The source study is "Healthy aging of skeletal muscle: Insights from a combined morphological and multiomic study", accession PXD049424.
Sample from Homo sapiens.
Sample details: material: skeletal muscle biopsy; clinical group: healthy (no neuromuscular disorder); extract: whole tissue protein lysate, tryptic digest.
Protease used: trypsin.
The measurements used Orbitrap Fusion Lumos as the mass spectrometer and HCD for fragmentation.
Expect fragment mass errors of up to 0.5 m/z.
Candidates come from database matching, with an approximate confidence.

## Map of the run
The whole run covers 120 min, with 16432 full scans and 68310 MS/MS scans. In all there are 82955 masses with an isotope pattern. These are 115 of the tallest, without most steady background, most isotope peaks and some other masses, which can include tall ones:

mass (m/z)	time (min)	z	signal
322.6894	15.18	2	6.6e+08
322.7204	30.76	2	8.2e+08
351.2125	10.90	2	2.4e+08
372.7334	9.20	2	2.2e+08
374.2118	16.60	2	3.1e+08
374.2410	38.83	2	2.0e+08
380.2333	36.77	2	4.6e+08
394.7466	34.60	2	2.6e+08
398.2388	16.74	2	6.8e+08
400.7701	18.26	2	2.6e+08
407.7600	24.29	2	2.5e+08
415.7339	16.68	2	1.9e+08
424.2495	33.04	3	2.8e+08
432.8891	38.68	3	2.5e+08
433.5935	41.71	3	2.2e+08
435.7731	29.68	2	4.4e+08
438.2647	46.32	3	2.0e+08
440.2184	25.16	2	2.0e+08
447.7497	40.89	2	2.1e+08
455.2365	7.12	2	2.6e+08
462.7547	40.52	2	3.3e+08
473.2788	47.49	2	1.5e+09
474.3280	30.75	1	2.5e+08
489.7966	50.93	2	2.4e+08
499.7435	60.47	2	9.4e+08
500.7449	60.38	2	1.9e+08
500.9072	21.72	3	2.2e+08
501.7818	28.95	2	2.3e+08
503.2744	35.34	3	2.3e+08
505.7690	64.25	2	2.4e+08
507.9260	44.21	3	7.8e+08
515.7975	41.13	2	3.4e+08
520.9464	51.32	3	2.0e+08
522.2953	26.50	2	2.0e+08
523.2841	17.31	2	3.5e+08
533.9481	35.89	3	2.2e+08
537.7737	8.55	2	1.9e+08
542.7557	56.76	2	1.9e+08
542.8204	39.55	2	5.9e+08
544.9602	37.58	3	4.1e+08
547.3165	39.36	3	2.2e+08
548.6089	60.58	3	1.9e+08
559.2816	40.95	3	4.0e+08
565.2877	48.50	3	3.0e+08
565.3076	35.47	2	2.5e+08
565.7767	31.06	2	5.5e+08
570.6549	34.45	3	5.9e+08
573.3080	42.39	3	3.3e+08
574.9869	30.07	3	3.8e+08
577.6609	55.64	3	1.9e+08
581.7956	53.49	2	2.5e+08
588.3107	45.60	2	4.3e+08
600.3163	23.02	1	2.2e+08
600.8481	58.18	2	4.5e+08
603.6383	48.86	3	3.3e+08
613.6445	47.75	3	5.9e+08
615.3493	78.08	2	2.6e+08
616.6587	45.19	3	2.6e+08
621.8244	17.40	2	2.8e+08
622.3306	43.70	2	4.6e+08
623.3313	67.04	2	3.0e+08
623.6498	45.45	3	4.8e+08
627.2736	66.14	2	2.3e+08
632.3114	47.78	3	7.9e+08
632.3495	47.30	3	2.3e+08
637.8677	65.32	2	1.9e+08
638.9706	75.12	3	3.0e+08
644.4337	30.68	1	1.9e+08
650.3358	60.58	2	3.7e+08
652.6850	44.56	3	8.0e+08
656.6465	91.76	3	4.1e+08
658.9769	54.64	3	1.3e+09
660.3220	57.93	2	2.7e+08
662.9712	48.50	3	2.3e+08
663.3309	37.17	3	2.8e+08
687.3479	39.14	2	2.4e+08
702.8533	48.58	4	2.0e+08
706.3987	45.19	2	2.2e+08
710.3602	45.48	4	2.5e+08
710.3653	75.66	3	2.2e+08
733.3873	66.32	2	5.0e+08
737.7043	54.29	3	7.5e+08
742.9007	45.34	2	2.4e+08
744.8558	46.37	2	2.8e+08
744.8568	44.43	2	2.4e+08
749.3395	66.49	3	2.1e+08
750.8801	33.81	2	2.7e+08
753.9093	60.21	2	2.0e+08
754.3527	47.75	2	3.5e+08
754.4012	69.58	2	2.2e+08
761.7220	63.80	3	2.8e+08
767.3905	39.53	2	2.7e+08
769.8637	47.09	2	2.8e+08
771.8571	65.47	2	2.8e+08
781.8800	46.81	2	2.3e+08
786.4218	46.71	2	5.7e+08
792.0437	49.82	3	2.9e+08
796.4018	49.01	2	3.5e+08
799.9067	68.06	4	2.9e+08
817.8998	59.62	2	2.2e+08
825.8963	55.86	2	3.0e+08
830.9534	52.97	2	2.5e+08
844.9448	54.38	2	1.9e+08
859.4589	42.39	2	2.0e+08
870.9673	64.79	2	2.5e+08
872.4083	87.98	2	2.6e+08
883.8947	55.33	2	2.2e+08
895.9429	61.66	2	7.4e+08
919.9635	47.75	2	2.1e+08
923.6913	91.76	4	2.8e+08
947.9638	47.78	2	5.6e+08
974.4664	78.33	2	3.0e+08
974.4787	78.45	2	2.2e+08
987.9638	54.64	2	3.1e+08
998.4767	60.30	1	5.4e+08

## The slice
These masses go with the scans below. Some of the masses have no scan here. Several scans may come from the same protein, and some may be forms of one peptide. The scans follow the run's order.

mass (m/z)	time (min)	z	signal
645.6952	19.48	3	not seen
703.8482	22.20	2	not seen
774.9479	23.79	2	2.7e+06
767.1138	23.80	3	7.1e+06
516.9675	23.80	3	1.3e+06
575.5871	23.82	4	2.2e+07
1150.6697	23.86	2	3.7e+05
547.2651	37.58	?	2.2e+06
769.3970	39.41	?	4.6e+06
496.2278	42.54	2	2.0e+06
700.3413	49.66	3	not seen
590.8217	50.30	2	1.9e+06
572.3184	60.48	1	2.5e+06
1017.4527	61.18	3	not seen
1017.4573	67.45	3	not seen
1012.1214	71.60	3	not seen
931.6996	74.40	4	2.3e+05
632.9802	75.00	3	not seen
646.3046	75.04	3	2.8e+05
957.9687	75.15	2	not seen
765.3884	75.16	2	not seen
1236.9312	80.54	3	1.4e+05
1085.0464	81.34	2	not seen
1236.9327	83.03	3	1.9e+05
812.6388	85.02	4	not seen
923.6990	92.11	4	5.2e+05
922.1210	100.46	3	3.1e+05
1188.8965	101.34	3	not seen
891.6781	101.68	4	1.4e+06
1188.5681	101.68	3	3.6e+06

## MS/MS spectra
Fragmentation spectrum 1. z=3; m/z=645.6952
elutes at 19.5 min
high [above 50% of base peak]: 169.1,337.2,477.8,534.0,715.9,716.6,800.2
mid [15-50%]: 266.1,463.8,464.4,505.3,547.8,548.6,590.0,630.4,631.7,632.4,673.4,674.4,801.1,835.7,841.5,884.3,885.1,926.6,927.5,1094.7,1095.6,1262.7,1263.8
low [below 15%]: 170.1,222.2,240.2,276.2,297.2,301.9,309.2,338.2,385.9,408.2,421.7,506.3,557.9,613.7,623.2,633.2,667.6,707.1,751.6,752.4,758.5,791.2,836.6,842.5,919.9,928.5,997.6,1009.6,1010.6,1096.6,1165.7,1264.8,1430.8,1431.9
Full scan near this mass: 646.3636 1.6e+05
Best match: PAPAPAPAPAPAPAKPKEEK
How sure: almost certain
Assigned peaks:
b2 169.1
b3 266.1
y2 276.2
b7^2 301.9
a4 309.2
b4 337.2
y12^3 or b10^2 421.7
y8^2 463.8
y14^3 477.8
b6 or b12^2 505.3
y16^3 534.0
y10^2 547.8
y19^3 613.7
y5 630.4
y12^2 631.7
y13^2 667.6
b8 673.4
b8 M+1 674.4
y14-H2O^2 707.1
y14^2 715.9
y15^2 751.6
y6 758.5
y16-H2O^2 791.2
y16^2 800.2
y17^2 835.7
b10 841.5
b10 M+1 842.5
y18^2 884.3
y19^2 919.9
y8 926.6
y8 M+1 927.5
y9 997.6
b12 1009.6
y10 1094.7
y10 M+1 1095.6
y11 1165.7
y12 1262.7
y12 M+1 1263.8
y14 1430.8

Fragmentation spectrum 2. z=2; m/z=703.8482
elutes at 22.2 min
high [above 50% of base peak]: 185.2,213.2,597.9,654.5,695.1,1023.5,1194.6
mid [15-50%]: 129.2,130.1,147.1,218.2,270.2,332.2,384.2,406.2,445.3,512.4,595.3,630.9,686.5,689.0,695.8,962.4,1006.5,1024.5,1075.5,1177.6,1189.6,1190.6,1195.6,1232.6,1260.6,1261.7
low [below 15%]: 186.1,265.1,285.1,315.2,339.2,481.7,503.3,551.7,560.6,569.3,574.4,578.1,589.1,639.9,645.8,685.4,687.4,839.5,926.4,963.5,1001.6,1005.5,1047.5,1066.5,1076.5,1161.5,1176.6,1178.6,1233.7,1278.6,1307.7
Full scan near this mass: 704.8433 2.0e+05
Best match: VLGNPSNEELNAK + a sodium ion in place of a proton (+21.982 Da) (site open)
How sure: highly likely
Assigned peaks:
y1-H2O 129.2
y1 147.1
a2 185.2
b2 213.2
y2 218.2
b3 270.2
y3-NH3 315.2
y3 332.2
b4 384.2
y4 445.3
y9-H2O^2 503.3
y9^2 512.4
y10^2 569.3
y5 574.4
y11^2 597.9
y12^2 654.5
p-H2O^2 695.1
y7 839.5
y8 926.4
b9 962.4
b9 M+1 963.5
y9-H2O 1005.5
y9-NH3 1006.5
y9 1023.5
y9 M+1 1024.5
a10 1047.5
b10 1075.5
b10 M+1 1076.5
a11 1161.5
y11-H2O 1176.6
y11-NH3 1177.6
y11-NH3 M+1 1178.6
b11 1189.6
b11 M+1 1190.6
y11 1194.6
y11 M+1 1195.6
a12 1232.6
b12 1260.6
b12 M+1 1261.7
y12 1307.7

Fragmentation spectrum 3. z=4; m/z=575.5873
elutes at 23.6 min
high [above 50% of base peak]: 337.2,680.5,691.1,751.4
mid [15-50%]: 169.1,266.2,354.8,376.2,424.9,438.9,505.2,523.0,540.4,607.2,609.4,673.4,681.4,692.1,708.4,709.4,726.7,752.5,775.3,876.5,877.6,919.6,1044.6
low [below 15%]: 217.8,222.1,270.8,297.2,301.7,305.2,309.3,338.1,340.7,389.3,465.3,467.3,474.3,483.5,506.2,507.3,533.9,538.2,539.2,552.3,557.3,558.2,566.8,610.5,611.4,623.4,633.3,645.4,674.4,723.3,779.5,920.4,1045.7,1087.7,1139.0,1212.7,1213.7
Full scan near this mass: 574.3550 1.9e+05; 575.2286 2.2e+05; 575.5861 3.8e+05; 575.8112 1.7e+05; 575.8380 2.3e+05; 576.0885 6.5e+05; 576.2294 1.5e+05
Best match: KPVAAAAAAPAPAPAPAPAPAPAKPK
How sure: almost certain
Assigned peaks:
y4^2 222.1
y5^2 270.8
a3 297.2
b7^2 305.2
b8^2 340.7
y7^2 354.8
b9^2 376.2
b10^2 424.9
y9^2 438.9
b5 467.3
y10^2 474.3
y11^2 523.0
y5 540.4
y13^2 607.2
b7 609.4
b7 M+1 610.5
b8 680.5
b8 M+1 681.4
y15^2 691.1
y7 708.4
y7 M+1 709.4
y16^2 726.7
b9 751.4
b9 M+1 752.5
y17^2 775.3
y8 779.5
y9 876.5
y9 M+1 877.6
b11 919.6
b11 M+1 920.4
y11 1044.6
y11 M+1 1045.7
b13 1087.7
y13 1212.7

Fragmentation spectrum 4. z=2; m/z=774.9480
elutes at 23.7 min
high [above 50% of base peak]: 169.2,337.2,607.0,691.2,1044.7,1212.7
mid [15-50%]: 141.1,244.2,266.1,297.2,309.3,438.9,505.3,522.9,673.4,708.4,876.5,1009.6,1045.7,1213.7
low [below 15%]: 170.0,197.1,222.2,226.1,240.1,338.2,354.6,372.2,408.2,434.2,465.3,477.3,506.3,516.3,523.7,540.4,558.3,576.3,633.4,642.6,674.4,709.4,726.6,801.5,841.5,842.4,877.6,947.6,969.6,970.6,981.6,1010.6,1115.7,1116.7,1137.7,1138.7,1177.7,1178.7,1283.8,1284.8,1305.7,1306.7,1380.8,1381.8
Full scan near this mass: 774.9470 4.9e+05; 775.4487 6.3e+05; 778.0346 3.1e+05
Compared with scan 1, the neutral mass is about 386.18 Da lighter. Recurring here: scan 1's b2, b3, b4, b8, b10 and b12. Moved by the same mass: scan 1's y5 to 244.2 (y2 here), y6 to 372.2 (y3 here), y8 to 540.4 (y5 here), y10 to 708.4 (y7 here), y12 to 876.5 (y9 here).
Best match: PAPAPAPAPAPAPAKPK
How sure: almost certain
Assigned peaks:
a2 141.1
b2 169.2
y2-H2O 226.1
y2 244.2
b3 266.1
a4 309.3
b4 337.2
y3 372.2
b5 434.2
y9^2 438.9
a6 477.3
b6 505.3
b6 M+1 506.3
y11^2 522.9
y5 540.4
y12^2 558.3
y13^2 607.0
y14^2 642.6
b8 673.4
b8 M+1 674.4
y15^2 691.2
y7 708.4
y7 M+1 709.4
y16^2 726.6
b10 841.5
b10 M+1 842.4
y9 876.5
y9 M+1 877.6
y10 947.6
a12 981.6
b12 1009.6
b12 M+1 1010.6
y11 1044.7
y11 M+1 1045.7
y12 1115.7
y12 M+1 1116.7
b14 1177.7
b14 M+1 1178.7
y13 1212.7
y13 M+1 1213.7
y14 1283.8
y14 M+1 1284.8
b15 1305.7
b15 M+1 1306.7
y15 1380.8
y15 M+1 1381.8

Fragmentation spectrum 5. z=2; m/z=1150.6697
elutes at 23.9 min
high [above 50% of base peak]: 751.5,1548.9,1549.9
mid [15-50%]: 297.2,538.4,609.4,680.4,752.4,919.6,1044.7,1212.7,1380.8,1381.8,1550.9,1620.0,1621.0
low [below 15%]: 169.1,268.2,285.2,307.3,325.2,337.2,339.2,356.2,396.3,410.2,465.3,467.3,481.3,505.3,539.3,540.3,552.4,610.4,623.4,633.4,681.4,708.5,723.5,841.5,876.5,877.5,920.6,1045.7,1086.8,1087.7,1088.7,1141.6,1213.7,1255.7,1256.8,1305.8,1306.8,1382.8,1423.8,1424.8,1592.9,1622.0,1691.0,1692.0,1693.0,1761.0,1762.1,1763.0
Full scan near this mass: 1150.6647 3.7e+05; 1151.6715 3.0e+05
Best match: KPVAAAAAAPAPAPAPAPAPAPAKPK at M+1
How sure: almost certain
Assigned peaks:
a3 297.2
b3-H2O 307.3
b3 325.2
b4 396.3
b5 467.3
b6 538.4
b6 M+1 539.3
y5 540.3
b7 609.4
b7 M+1 610.4
b8 680.4
b8 M+1 681.4
y7 708.5
a9 723.5
b9 751.5
b9 M+1 752.4
y9 876.5
y9 M+1 877.5
b11 919.6
b11 M+1 920.6
y11 1044.7
y11 M+1 1045.7
b13 1087.7
b13 M+1 1088.7
y13 1212.7
y13 M+1 1213.7
b15 1255.7
b15 M+1 1256.8
y15 1380.8
y15 M+1 1381.8
b17 1423.8
y17 1548.9
y17 M+1 1549.9
y18 1620.0
y18 M+1 1621.0
y19 1691.0
y19 M+1 1692.0
y20 1762.1
y20 M+1 1763.0

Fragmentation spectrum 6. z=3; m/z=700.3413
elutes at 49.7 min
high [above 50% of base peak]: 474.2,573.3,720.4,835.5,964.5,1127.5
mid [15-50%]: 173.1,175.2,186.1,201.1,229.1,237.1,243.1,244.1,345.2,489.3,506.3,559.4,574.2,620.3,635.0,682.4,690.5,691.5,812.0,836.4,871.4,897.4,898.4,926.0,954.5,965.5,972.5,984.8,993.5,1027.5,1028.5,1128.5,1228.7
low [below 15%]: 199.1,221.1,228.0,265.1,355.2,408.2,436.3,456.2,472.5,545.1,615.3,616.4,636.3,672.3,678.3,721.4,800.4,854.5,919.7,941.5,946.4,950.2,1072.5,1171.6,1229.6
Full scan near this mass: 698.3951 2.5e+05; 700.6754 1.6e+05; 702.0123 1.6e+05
Best match: ISNNKDQATYEDFVEGLR
How sure: almost certain
Assigned peaks:
a2 or y3^2 173.1
y1 175.2
b2 201.1
y3 345.2
b8^2 436.3
y4 474.2
b10-H2O^2 559.4
y5 573.3
y5 M+1 574.2
b6 672.3
b12^2 690.5
y6 720.4
y6 M+1 721.4
b7 800.4
y7 835.5
y7 M+1 836.4
b8 871.4
b16-H2O^2 897.4
y16^2 950.2
y8 964.5
y8 M+1 965.5
b9 972.5
y17^2 993.5
y9 1127.5
y9 M+1 1128.5
y10 1228.7
y10 M+1 1229.6

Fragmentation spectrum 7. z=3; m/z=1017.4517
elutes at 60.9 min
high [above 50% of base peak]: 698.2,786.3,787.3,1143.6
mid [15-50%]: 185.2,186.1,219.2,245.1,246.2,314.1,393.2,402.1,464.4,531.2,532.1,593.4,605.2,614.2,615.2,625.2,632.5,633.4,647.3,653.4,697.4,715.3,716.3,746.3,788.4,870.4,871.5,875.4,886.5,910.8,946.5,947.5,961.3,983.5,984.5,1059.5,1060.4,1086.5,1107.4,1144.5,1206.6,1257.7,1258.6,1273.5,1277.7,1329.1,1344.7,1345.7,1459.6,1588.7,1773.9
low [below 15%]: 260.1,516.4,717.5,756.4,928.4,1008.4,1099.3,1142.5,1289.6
Best match: MKEEEVEALM[+15.9949]AGQEDSNGCINYEAFVK
How sure: highly likely
Assigned peaks:
y2 246.2
b2 260.1
y3 393.2
y4 464.4
y5 593.4
b5 647.3
b6 746.3
y6 756.4
b14-H2O^2 787.3
y7 870.4
y7 M+1 871.5
b7 875.4
b8-H2O 928.4
b8 946.5
b8 M+1 947.5
b9 1059.5
b9 M+1 1060.4
y9 1086.5
y10 1143.6
y10 M+1 1144.5
b10 1206.6
y11 1257.7
y11 M+1 1258.6
b11 1277.7
y12 1344.7
y12 M+1 1345.7
y13 1459.6
y14 1588.7
y16 1773.9

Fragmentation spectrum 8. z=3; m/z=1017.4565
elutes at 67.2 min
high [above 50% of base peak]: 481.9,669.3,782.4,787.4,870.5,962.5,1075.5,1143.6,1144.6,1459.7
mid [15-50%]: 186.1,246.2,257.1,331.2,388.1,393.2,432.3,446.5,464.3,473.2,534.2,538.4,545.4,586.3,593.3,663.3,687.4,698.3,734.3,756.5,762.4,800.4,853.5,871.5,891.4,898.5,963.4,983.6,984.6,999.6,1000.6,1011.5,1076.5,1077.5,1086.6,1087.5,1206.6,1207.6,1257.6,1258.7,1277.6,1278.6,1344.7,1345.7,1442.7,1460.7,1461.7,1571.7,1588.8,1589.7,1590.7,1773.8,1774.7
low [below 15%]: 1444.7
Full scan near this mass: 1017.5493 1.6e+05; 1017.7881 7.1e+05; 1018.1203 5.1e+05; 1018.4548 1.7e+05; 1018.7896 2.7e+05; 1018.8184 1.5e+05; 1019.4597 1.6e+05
Same precursor as scan 7, but 6 min later. A modification may sit on another residue here, which would move the fragments between the two sites. The peaks in common include scan 7's y7, y9, y10, y11, y12, y13, y14 and y16.
Best match: M[+15.9949]KEEEVEALMAGQEDSNGCINYEAFVK
How sure: highly likely
Assigned peaks:
y2 246.2
b3-NH3 388.1
y3 393.2
b7^2 446.5
y4 464.3
b8^2 481.9
b4 534.2
b9^2 538.4
y5 593.3
b5 663.3
a6 734.3
y6 756.5
b6 762.4
b14-H2O^2 787.4
y7-NH3 853.5
y7 870.5
y7 M+1 871.5
b7 891.4
b8 962.5
b8 M+1 963.4
y8 983.6
y8 M+1 984.6
p-H2O^3 1011.5
b9 1075.5
b9 M+1 1076.5
y9 1086.6
y9 M+1 1087.5
y10 1143.6
y10 M+1 1144.6
b10 1206.6
b10 M+1 1207.6
y11 1257.6
y11 M+1 1258.7
b11 1277.6
b11 M+1 1278.6
y12 1344.7
y12 M+1 1345.7
y13-NH3 1442.7
b13-H2O 1444.7
y13 1459.7
y13 M+1 1460.7
y14-NH3 1571.7
y14 1588.8
y14 M+1 1589.7
y16 1773.8

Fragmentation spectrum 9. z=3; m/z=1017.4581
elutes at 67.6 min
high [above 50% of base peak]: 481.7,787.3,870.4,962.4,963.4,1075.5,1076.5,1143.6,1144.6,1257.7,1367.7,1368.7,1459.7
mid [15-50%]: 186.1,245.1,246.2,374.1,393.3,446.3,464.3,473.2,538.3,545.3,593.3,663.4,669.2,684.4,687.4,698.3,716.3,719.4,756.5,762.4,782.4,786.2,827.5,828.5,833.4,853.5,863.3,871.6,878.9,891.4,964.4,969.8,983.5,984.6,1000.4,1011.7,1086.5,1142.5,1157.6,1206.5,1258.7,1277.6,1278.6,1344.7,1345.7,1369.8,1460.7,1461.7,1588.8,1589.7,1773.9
Same precursor as scan 8 and at about the same time. The peaks in common include that scan's y8, y9, y10, y11, y12, y13, y14 and y16.
Best match: M[+15.9949]KEEEVEALMAGQEDSNGCINYEAFVK
How sure: highly likely
Assigned peaks:
y2 246.2
y3 393.3
y4-H2O or b7^2 446.3
y4 464.3
b8^2 481.7
b9^2 538.3
y5 593.3
b5 663.4
y6 756.5
b6 762.4
y7-NH3 853.5
y7 870.4
y7 M+1 871.6
b7 891.4
b8 962.4
b8 M+1 963.4
y8 983.5
p-H2O^3 1011.7
b9 1075.5
b9 M+1 1076.5
y9 1086.5
y10 1143.6
y10 M+1 1144.6
b10 1206.5
y11 1257.7
y11 M+1 1258.7
b11 1277.6
b11 M+1 1278.6
y12 1344.7
y12 M+1 1345.7
y13 1459.7
y13 M+1 1460.7
y14 1588.8
y16 1773.9

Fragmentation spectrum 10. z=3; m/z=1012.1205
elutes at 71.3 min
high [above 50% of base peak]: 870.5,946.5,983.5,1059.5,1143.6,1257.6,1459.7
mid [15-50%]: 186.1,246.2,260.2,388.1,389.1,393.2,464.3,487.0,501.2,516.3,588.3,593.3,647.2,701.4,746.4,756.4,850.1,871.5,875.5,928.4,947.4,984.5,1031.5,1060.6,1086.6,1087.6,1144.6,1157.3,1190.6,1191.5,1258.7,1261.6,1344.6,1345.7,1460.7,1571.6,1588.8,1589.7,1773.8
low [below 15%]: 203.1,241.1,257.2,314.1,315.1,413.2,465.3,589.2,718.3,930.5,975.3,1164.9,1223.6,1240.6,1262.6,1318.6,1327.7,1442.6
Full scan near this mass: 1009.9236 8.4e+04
Relative to scan 7, this peptide measures about 15.99 Da lighter. The peaks in common include scan 7's y7, y9, y10, y11, y12, y13, y14 and y16. Moved by the same mass: that scan's b10 to 1190.6, b11 to 1261.6.
Best match: MKEEEVEALMAGQEDSNGCINYEAFVK
How sure: highly likely
Assigned peaks:
y2 246.2
b2 260.2
y3 393.2
y4 464.3
y4 M+1 465.3
b4-NH3 501.2
y5 593.3
b5 647.2
a6 718.3
b6 746.4
y6 756.4
y15-H2O^2 850.1
y7 870.5
y7 M+1 871.5
b7 875.5
b8-H2O 928.4
b8 or b17^2 946.5
b18^2 975.3
y8 983.5
y8 M+1 984.5
a9 1031.5
b9 1059.5
b9 M+1 1060.6
y9 1086.6
y9 M+1 1087.6
y10 1143.6
y10 M+1 1144.6
b10 1190.6
b10 M+1 1191.5
y11-NH3 1240.6
y11 1257.6
y11 M+1 1258.7
b11 1261.6
b11 M+1 1262.6
b12 1318.6
y12-NH3 1327.7
y12 1344.6
y12 M+1 1345.7
y13-NH3 1442.6
y13 1459.7
y13 M+1 1460.7
y14 1588.8
y14 M+1 1589.7
y16 1773.8

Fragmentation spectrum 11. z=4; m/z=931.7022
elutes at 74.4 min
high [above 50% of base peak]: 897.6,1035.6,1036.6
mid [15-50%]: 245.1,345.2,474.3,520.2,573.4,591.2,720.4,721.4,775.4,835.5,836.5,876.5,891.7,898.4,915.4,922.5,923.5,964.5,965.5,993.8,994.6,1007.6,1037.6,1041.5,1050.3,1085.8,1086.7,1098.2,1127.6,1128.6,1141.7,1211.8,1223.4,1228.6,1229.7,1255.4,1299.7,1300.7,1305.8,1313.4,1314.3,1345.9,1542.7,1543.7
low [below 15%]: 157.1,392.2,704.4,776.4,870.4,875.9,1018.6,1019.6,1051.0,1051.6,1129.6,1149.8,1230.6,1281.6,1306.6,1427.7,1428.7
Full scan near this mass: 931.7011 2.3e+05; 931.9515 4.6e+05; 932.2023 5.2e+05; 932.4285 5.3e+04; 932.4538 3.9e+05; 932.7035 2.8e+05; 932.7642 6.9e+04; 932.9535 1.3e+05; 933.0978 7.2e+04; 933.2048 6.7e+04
Against scan 6, this peptide measures about 1624.78 Da heavier. Recurring here: scan 6's y4, y5, y6, y7, y8, y9, y10 and y17^2.
Best match: KIEFEQFLPM[Oxidation]M[Oxidation]QAISNNKDQATYEDFVEGLR
How sure: highly likely
Assigned peaks:
y1-H2O 157.1
y3 345.2
y4 474.3
y5 573.4
y6 720.4
y6 M+1 721.4
b6 775.4
y7 835.5
y7 M+1 836.5
y23^3 897.6
b7 922.5
y8 964.5
y8 M+1 965.5
y17^2 993.8
a8 1007.6
b8-NH3 or b17-H2O^2 1018.6
b8 1035.6
b8 M+1 1036.6
y18^2 1050.3
y19^2 1085.8
y9 1127.6
y9 M+1 1128.6
y20^2 1149.8
y21^2 1223.4
y10 1228.6
y10 M+1 1229.7
y11-H2O 1281.6
y11 1299.7
y11 M+1 1300.7
y12 1427.7
y12 M+1 1428.7
y13 1542.7
y13 M+1 1543.7

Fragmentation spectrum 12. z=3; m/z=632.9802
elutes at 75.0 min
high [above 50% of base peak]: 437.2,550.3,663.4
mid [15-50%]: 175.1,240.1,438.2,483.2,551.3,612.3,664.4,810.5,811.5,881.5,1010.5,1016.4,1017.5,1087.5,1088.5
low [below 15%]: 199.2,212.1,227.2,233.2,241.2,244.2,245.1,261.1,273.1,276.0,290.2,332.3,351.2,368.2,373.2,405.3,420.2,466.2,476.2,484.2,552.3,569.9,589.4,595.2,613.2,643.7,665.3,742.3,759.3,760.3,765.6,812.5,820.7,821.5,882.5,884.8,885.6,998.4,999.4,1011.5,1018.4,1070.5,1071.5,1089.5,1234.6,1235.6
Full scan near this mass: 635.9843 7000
Best match: EQQD[Dehydrated]EFKEAFLLFDR
How sure: about even
Other possibilities: EQQDE[Dehydrated]FKEAFLLFDR (less likely); E[Dehydrated]QQDEFKEAFLLFDR (less likely)
Same sequence; the site is what is uncertain.
Assigned peaks, taking the likeliest candidate:
y1 175.1
b2-H2O 240.1
y2-NH3 273.1
y4^2 276.0
y2 290.2
y5^2 332.3
b3-H2O 368.2
y3-NH3 420.2
y3 437.2
y3 M+1 438.2
b4-NH3 466.2
b4 483.2
b4 M+1 484.2
y4 550.3
y4 M+1 551.3
y9^2 569.9
b5-NH3 595.2
b5 612.3
b5 M+1 613.2
y10^2 643.7
y5 663.4
y5 M+1 664.4
b6-NH3 742.3
b6 759.3
b6 M+1 760.3
y6 810.5
y6 M+1 811.5
y13^2 820.7
y7 881.5
y7 M+1 882.5
b8-H2O 998.4
b8-NH3 999.4
y8 1010.5
y8 M+1 1011.5
b8 1016.4
b8 M+1 1017.5
b9-NH3 1070.5
b9-NH3 M+1 1071.5
b9 1087.5
b9 M+1 1088.5
b10 1234.6

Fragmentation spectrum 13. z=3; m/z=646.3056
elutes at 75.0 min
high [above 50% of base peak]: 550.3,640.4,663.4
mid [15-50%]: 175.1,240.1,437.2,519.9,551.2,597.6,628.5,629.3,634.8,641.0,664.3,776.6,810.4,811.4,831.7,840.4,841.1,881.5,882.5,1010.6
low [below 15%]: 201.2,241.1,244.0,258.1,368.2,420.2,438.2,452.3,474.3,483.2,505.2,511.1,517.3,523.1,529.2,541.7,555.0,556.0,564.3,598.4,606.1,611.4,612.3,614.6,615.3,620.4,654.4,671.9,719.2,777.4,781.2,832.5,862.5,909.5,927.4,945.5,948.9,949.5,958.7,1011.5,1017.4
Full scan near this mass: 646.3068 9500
Best match: no peptide assigned

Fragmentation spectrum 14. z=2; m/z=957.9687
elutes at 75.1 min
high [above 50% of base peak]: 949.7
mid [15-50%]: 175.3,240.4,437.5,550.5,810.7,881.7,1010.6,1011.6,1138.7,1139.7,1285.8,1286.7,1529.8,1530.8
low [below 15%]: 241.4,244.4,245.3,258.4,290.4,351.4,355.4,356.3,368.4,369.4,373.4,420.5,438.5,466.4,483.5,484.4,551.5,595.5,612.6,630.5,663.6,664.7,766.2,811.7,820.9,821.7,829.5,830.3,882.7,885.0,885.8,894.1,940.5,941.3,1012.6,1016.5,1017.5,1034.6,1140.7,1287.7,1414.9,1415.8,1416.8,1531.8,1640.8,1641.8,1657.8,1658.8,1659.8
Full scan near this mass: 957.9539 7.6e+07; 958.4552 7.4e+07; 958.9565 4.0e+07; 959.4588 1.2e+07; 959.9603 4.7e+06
Best match: EQQDEFKEAFLLFDR
How sure: almost certain
Assigned peaks:
y1 175.3
b2-H2O 240.4
b2 258.4
y2 290.4
b3-H2O 368.4
y3-NH3 420.5
y3 437.5
y3 M+1 438.5
b4-H2O 483.5
y4 550.5
y4 M+1 551.5
b5-H2O 612.6
b5 630.5
y5 663.6
y5 M+1 664.7
y6 810.7
y6 M+1 811.7
y13-H2O^2 820.9
y13^2 829.5
y7 881.7
y7 M+1 882.7
y8 1010.6
y8 M+1 1011.6
b8-H2O 1016.5
b8 1034.6
y9 1138.7
y9 M+1 1139.7
y10 1285.8
y10 M+1 1286.7
y11 1414.9
y11 M+1 1415.8
y12 1529.8
y12 M+1 1530.8
y13 1657.8
y13 M+1 1658.8

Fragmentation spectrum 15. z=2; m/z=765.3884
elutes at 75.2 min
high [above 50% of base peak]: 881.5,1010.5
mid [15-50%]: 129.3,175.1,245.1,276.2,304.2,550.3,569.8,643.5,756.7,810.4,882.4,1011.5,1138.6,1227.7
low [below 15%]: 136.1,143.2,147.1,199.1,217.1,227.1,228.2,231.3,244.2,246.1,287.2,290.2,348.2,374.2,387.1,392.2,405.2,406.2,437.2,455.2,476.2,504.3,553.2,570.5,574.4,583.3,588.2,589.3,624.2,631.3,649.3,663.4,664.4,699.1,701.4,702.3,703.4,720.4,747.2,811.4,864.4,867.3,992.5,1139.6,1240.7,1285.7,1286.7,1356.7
Relative to scan 14, this peptide measures about 385.16 Da lighter. Recurring here: that scan's y3, y4, y5, y6, y7, y8, y9 and y10. Moved by the same mass: that scan's b5 to 245.1 (b2 here), b8 to 649.3 (b5 here).
Best match: DEFKEAFLLFDR
How sure: almost certain
Assigned peaks:
y1 175.1
a2 217.1
b2-H2O 227.1
b2 245.1
y2 290.2
b3-H2O 374.2
b3 392.2
y3 437.2
y4 550.3
y9^2 569.8
b5-H2O 631.3
y10^2 643.5
b5 649.3
y5 663.4
y5 M+1 664.4
b6-H2O 702.3
b6 720.4
p-H2O^2 756.7
y6 810.4
y6 M+1 811.4
y7-NH3 864.4
b7 867.3
y7 881.5
y7 M+1 882.4
y8-H2O 992.5
y8 1010.5
y8 M+1 1011.5
y9 1138.6
y9 M+1 1139.6
b10 1240.7
y10 1285.7
y10 M+1 1286.7

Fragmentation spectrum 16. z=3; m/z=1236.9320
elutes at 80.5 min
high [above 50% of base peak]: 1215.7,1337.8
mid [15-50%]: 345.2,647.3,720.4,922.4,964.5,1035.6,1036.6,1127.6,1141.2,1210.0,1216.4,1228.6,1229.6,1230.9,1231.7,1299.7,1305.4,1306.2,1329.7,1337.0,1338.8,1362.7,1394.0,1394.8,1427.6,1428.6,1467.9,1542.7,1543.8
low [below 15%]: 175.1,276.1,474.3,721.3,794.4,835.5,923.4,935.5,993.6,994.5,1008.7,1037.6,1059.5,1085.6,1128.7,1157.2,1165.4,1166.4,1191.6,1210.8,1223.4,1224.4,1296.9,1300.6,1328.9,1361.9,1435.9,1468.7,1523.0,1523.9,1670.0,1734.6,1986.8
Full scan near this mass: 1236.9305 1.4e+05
Best match: KIEFEQFLPM[Oxidation]MQAISNNKDQATYEDFVEGLR at M+1
How sure: more likely than not
Other possibilities: KIEFEQFLPMM[Oxidation]Q[Deamidated]AISNNKDQATYEDFVEGLR (less likely)
Assigned peaks, taking the likeliest candidate:
y1 175.1
y3 345.2
y4 474.3
b5 647.3
y6 720.4
y6 M+1 721.3
y7 835.5
b7 922.4
b7 M+1 923.4
y8 964.5
y17^2 993.6
b8 1035.6
b8 M+1 1036.6
y19^2 1085.6
y9 1127.6
y9 M+1 1128.7
b19^2 or b29^3 1141.2
y10 1228.6
p-H2O^3 1230.9
b21-H2O^2 1231.7
y11 1299.7
y11 M+1 1300.6
y23^2 1337.0
y24^2 1394.0
y12 1427.6
b24-NH3^2 or b24-H2O^2 1428.6
y13 1542.7
y13 M+1 1543.8

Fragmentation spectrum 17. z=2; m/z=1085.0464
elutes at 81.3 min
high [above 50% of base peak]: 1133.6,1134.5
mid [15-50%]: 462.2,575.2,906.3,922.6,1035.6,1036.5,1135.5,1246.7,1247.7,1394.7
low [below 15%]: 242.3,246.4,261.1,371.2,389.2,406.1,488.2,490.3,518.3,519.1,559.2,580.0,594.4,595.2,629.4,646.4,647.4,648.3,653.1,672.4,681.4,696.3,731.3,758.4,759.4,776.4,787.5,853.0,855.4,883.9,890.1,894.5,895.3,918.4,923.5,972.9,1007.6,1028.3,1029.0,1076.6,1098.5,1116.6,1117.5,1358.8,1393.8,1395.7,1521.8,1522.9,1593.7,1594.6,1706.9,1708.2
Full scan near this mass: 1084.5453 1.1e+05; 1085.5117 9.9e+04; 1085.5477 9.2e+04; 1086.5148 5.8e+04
Best match: KIEFEQFLPMMQAISNNK at M+1
How sure: highly likely
Assigned peaks:
b2 242.3
y2 261.1
b3 371.2
y4 462.2
a4 490.3
b4 518.3
y5 575.2
y6 646.4
b5 647.4
b6-NH3 758.4
a7 894.5
b7 922.6
b7 M+1 923.5
a8 1007.6
b8 1035.6
y9 1036.5
y10-NH3 1116.6
y10-NH3 M+1 1117.5
y10 1133.6
y10 M+1 1134.5
y11 1246.7
y11 M+1 1247.7
y12 1393.8
b11 1394.7
b11 M+1 1395.7
y13 1521.8
b12 1522.9
b13 1593.7
b13 M+1 1594.6
b14 1706.9

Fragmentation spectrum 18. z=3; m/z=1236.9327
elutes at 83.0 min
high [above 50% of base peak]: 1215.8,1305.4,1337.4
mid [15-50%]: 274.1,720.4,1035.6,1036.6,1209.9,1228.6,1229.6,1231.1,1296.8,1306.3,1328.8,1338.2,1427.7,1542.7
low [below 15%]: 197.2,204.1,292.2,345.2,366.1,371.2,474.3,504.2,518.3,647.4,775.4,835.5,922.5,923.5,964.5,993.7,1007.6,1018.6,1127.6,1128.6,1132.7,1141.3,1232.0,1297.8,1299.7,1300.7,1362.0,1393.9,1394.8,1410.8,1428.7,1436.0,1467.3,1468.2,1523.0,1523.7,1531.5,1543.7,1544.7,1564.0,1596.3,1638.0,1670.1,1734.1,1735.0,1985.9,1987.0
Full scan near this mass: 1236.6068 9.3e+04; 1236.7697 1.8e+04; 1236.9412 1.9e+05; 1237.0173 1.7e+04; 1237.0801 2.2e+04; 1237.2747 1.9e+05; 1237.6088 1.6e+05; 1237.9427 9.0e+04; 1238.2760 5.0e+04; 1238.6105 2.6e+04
Best match: KIEFEQFLPM[Oxidation]MQAISNNKDQATYEDFVEGLR at M+1
How sure: more likely than not
Assigned peaks:
y3 345.2
b3 371.2
y4 474.3
b4 518.3
b5 647.4
y6 720.4
b6 775.4
y7 835.5
b7 922.5
b7 M+1 923.5
y8 964.5
y17^2 993.7
a8 1007.6
b8-NH3 1018.6
b8 1035.6
b8 M+1 1036.6
y9 1127.6
y9 M+1 1128.6
y10 1228.6
y10 M+1 1229.6
y11 1299.7
y11 M+1 1300.7
y23^2 1337.4
y24^2 1393.9
y12 1427.7
y12 M+1 1428.7
y25^2 1467.3
y26^2 1531.5
y13 1542.7
y13 M+1 1543.7
y29^2 1734.1
y17 1985.9
y17 M+1 1987.0

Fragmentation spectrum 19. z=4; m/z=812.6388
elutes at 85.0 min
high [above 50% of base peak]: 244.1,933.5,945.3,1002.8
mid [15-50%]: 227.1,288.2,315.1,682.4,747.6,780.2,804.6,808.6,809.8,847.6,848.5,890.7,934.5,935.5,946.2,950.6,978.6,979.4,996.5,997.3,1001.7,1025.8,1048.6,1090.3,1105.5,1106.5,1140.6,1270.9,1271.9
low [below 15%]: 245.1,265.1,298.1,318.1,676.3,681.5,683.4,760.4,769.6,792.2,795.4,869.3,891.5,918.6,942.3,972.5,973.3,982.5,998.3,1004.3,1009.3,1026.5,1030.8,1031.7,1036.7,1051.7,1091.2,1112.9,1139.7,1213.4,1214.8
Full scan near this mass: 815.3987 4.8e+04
Best match: DQATYEDFVEGLRVFDKEGN[Deamidated]GTVMGAELR
How sure: highly likely
Assigned peaks:
b2-NH3 227.1
b2 244.1
y2 288.2
b3-NH3 298.1
b3 315.1
y6 676.3
y24^3 890.7
y9 933.5
y9 M+1 934.5
y19^2 1025.8
y20^2 1090.3
y11 1105.5
y11 M+1 1106.5
y21^2 1139.7
y22^2 1213.4
y23^2 1270.9

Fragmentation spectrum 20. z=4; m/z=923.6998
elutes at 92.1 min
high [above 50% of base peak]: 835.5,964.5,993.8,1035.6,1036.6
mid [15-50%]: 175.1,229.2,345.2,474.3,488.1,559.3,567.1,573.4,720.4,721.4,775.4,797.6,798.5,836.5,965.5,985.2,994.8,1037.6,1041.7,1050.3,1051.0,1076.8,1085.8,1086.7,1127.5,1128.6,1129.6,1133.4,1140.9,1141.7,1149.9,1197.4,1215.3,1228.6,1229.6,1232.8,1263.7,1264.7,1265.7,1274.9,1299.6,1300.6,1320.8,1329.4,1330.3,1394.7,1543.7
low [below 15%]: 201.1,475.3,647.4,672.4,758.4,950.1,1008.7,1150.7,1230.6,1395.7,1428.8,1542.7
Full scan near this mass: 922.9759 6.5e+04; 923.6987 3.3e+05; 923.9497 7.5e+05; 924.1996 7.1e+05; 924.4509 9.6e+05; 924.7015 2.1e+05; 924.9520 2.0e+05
Compared with scan 11, this peptide measures about 32.01 Da lighter. The peaks in common include that scan's y9, y10, y11, y13, y17^2, y18^2, y19^2 and y20^2.
Best match: KIEFEQFLPMMQAISNNKDQATYEDFVEGLR
How sure: almost certain
Assigned peaks:
y1 175.1
y3 345.2
y4 474.3
y4 M+1 475.3
b9^2 567.1
y5 573.4
b5 647.4
y6 720.4
y6 M+1 721.4
b6-NH3 758.4
b6 775.4
b13^2 797.6
y7 835.5
y7 M+1 836.5
y16^2 950.1
y8 964.5
y8 M+1 965.5
y17^2 993.8
b8 1035.6
b8 M+1 1036.6
y18^2 1050.3
y19^2 1085.8
y9 1127.5
y9 M+1 1128.6
b19^2 1133.4
y20^2 1149.9
b20^2 1197.4
y21^2 1215.3
y10 1228.6
y10 M+1 1229.6
b21^2 1232.8
b10 1263.7
b10 M+1 1264.7
y11 1299.6
y11 M+1 1300.6
y23^2 1329.4
b11 1394.7
b11 M+1 1395.7
y13 1542.7

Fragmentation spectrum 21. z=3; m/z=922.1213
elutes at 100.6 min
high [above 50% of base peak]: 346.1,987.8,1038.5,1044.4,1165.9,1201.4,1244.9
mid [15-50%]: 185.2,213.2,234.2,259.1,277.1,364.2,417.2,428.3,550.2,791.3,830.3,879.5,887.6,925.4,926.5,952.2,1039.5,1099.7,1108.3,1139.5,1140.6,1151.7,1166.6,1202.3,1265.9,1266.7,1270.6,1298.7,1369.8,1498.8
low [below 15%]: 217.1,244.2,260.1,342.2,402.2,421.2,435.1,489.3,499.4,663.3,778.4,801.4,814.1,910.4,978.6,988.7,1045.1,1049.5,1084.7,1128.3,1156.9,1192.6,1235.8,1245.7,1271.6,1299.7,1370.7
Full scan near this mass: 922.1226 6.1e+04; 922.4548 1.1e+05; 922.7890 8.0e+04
Best match: [Acetyl]-SFSADQIAEFKEAFLLFDRTGDSK
How sure: almost certain
Assigned peaks:
y2-NH3 217.1
y2 234.2
b2-H2O 259.1
b2 277.1
b3-H2O 346.1
b3 364.2
b4-H2O 417.2
b4 435.1
y5-H2O 489.3
b5 550.2
y6 663.3
y7 778.4
b7 791.3
y21^3 801.4
y14^2 814.1
y22^3 830.3
y15^2 887.6
y8 925.4
y8 M+1 926.5
y16^2 952.2
y17-H2O^2 978.6
y17^2 987.8
y9 1038.5
y9 M+1 1039.5
y18^2 1044.4
y19^2 1108.3
y10 1151.7
y20^2 1165.9
y21^2 1201.4
y22-H2O^2 1235.8
y22^2 1244.9
y11 1298.7
y11 M+1 1299.7
y12 1369.8
y12 M+1 1370.7
y13 1498.8

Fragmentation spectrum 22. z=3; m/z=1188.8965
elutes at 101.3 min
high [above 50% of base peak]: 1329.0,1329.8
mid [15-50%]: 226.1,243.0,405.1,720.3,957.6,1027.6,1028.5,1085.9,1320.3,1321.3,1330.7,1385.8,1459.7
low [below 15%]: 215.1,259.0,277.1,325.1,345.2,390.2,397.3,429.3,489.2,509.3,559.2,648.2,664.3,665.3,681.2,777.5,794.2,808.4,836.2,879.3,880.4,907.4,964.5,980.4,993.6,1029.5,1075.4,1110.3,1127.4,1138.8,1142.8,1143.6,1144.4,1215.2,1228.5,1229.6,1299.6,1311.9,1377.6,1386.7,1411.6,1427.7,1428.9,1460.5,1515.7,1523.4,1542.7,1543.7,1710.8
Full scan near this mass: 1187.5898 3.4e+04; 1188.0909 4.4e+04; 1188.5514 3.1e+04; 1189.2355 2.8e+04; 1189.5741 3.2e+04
Best match: IEFEQFLPMMQAISNNKDQATYEDFVEGLR at M+1
How sure: less likely
Other possibilities: IEFEQFLPMMQAISNNKDQ[Deamidated]ATYEDFVEGLR (less likely); IEFEQFLPMMQAISNN[Deamidated]KDQATYEDFVEGLR (less likely); IEFEQFLPMMQAISN[Deamidated]NKDQATYEDFVEGLR (less likely)
Assigned peaks, taking the likeliest candidate:
a2 215.1
b2 243.0
y3 345.2
b3 390.2
y6 720.3
b6 794.2
b7 907.4
y8 964.5
y17^2 993.6
y19^2 1085.9
y9 1127.4
y21^2 1215.2
y10 1228.5
y11 1299.6
y23^2 1329.0
y24^2 1385.8
y12 1427.7
y12 M+1 1428.9
y25^2 1459.7
y26^2 1523.4
y13 1542.7

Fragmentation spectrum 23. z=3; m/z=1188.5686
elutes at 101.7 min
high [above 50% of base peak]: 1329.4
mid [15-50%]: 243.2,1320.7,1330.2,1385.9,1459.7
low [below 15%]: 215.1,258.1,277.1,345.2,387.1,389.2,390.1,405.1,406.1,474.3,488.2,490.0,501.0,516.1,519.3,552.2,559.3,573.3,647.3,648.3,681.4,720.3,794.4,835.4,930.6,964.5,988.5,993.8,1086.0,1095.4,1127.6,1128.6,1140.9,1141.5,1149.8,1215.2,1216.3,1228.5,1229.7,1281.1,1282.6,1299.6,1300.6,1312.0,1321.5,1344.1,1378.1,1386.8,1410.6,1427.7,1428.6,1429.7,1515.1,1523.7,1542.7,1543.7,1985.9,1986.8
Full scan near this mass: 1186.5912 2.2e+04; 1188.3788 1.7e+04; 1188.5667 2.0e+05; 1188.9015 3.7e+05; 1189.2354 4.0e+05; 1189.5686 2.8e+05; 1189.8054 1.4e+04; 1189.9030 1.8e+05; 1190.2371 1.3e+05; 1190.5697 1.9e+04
Relative to scan 20, this peptide measures about 128.09 Da lighter. Recurring here: that scan's y10, y11, y13, y17^2, y19^2, y20^2, y21^2 and y23^2. Shifted by that mass: that scan's b5 to 519.3 (b4 here), b6 to 647.3 (b5 here).
Best match: IEFEQFLPMMQAISNNKDQATYEDFVEGLR
How sure: almost certain
Assigned peaks:
a2 215.1
b2 243.2
y3 345.2
b3 390.1
y4 474.3
b4 519.3
y5 573.3
b5 647.3
y6 720.3
b6 794.4
y7 835.4
y8 964.5
y17^2 993.8
y19^2 1086.0
y9 1127.6
y9 M+1 1128.6
y20^2 1149.8
y21^2 1215.2
y10 1228.5
y10 M+1 1229.7
y22^2 1281.1
y11-NH3 1282.6
y11 1299.6
y23^2 1329.4
y24^2 1385.9
y12-NH3 1410.6
y12 1427.7
y12 M+1 1428.6
y13 1542.7
y13 M+1 1543.7
y17 1985.9
y17 M+1 1986.8

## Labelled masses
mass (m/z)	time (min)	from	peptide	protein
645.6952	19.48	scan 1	PAPAPAPAPAPAPAKPKEEK	MYL1
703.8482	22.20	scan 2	VLGNPSNEELNAK plus a sodium ion in place of a proton (+21.982 Da), site not determined	MYL1
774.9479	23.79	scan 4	PAPAPAPAPAPAPAKPK	MYL1
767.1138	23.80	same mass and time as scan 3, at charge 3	KPVAAAAAAPAPAPAPAPAPAPAKPK	MYL1
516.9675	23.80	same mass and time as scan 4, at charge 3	PAPAPAPAPAPAPAKPK	MYL1
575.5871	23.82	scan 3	KPVAAAAAAPAPAPAPAPAPAPAKPK	MYL1
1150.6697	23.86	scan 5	KPVAAAAAAPAPAPAPAPAPAPAKPK at M+1	MYL1
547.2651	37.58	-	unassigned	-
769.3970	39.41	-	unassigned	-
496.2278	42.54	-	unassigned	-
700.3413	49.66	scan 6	ISNNKDQATYEDFVEGLR	MYL1
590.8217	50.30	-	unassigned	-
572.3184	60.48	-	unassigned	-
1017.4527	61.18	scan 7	MKEEEVEALM[+15.9949]AGQEDSNGCINYEAFVK	MYL1
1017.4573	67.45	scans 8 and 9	M[+15.9949]KEEEVEALMAGQEDSNGCINYEAFVK	MYL1
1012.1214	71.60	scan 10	MKEEEVEALMAGQEDSNGCINYEAFVK	MYL1
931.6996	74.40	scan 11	KIEFEQFLPM[Oxidation]M[Oxidation]QAISNNKDQATYEDFVEGLR	MYL1
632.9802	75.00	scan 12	EQQD[Dehydrated]EFKEAFLLFDR (site uncertain)	MYL1
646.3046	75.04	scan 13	unassigned	-
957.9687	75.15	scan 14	EQQDEFKEAFLLFDR	MYL1
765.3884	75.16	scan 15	DEFKEAFLLFDR	MYL1
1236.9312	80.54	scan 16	KIEFEQFLPM[Oxidation]MQAISNNKDQATYEDFVEGLR at M+1 (uncertain)	MYL1, if the peptide is right
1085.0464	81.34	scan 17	KIEFEQFLPMMQAISNNK at M+1	MYL1
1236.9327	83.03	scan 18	KIEFEQFLPM[Oxidation]MQAISNNKDQATYEDFVEGLR at M+1 (uncertain)	MYL1, if the peptide is right
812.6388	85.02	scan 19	DQATYEDFVEGLRVFDKEGN[Deamidated]GTVMGAELR	MYL1
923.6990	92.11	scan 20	KIEFEQFLPMMQAISNNKDQATYEDFVEGLR	MYL1
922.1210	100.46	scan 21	[Acetyl]-SFSADQIAEFKEAFLLFDRTGDSK	a variant or close relative of MYL1
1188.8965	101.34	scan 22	IEFEQFLPMMQAISNNKDQATYEDFVEGLR at M+1 (only a guess)	MYL1, if the peptide is right
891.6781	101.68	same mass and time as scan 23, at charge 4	IEFEQFLPMMQAISNNKDQATYEDFVEGLR	MYL1
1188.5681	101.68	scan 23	IEFEQFLPMMQAISNNKDQATYEDFVEGLR	MYL1

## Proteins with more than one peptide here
- Scans 1, 2, 3, 4, 5, 6, 7, 8, 9, 10, 11, 12, 14, 15, 17, 19, 20, 21 and 23: 13 peptides of Myosin light chain 1/3, skeletal muscle isoform (MYL1, P05976) or of its close relatives. Scans 16, 18 and 22 may belong here too.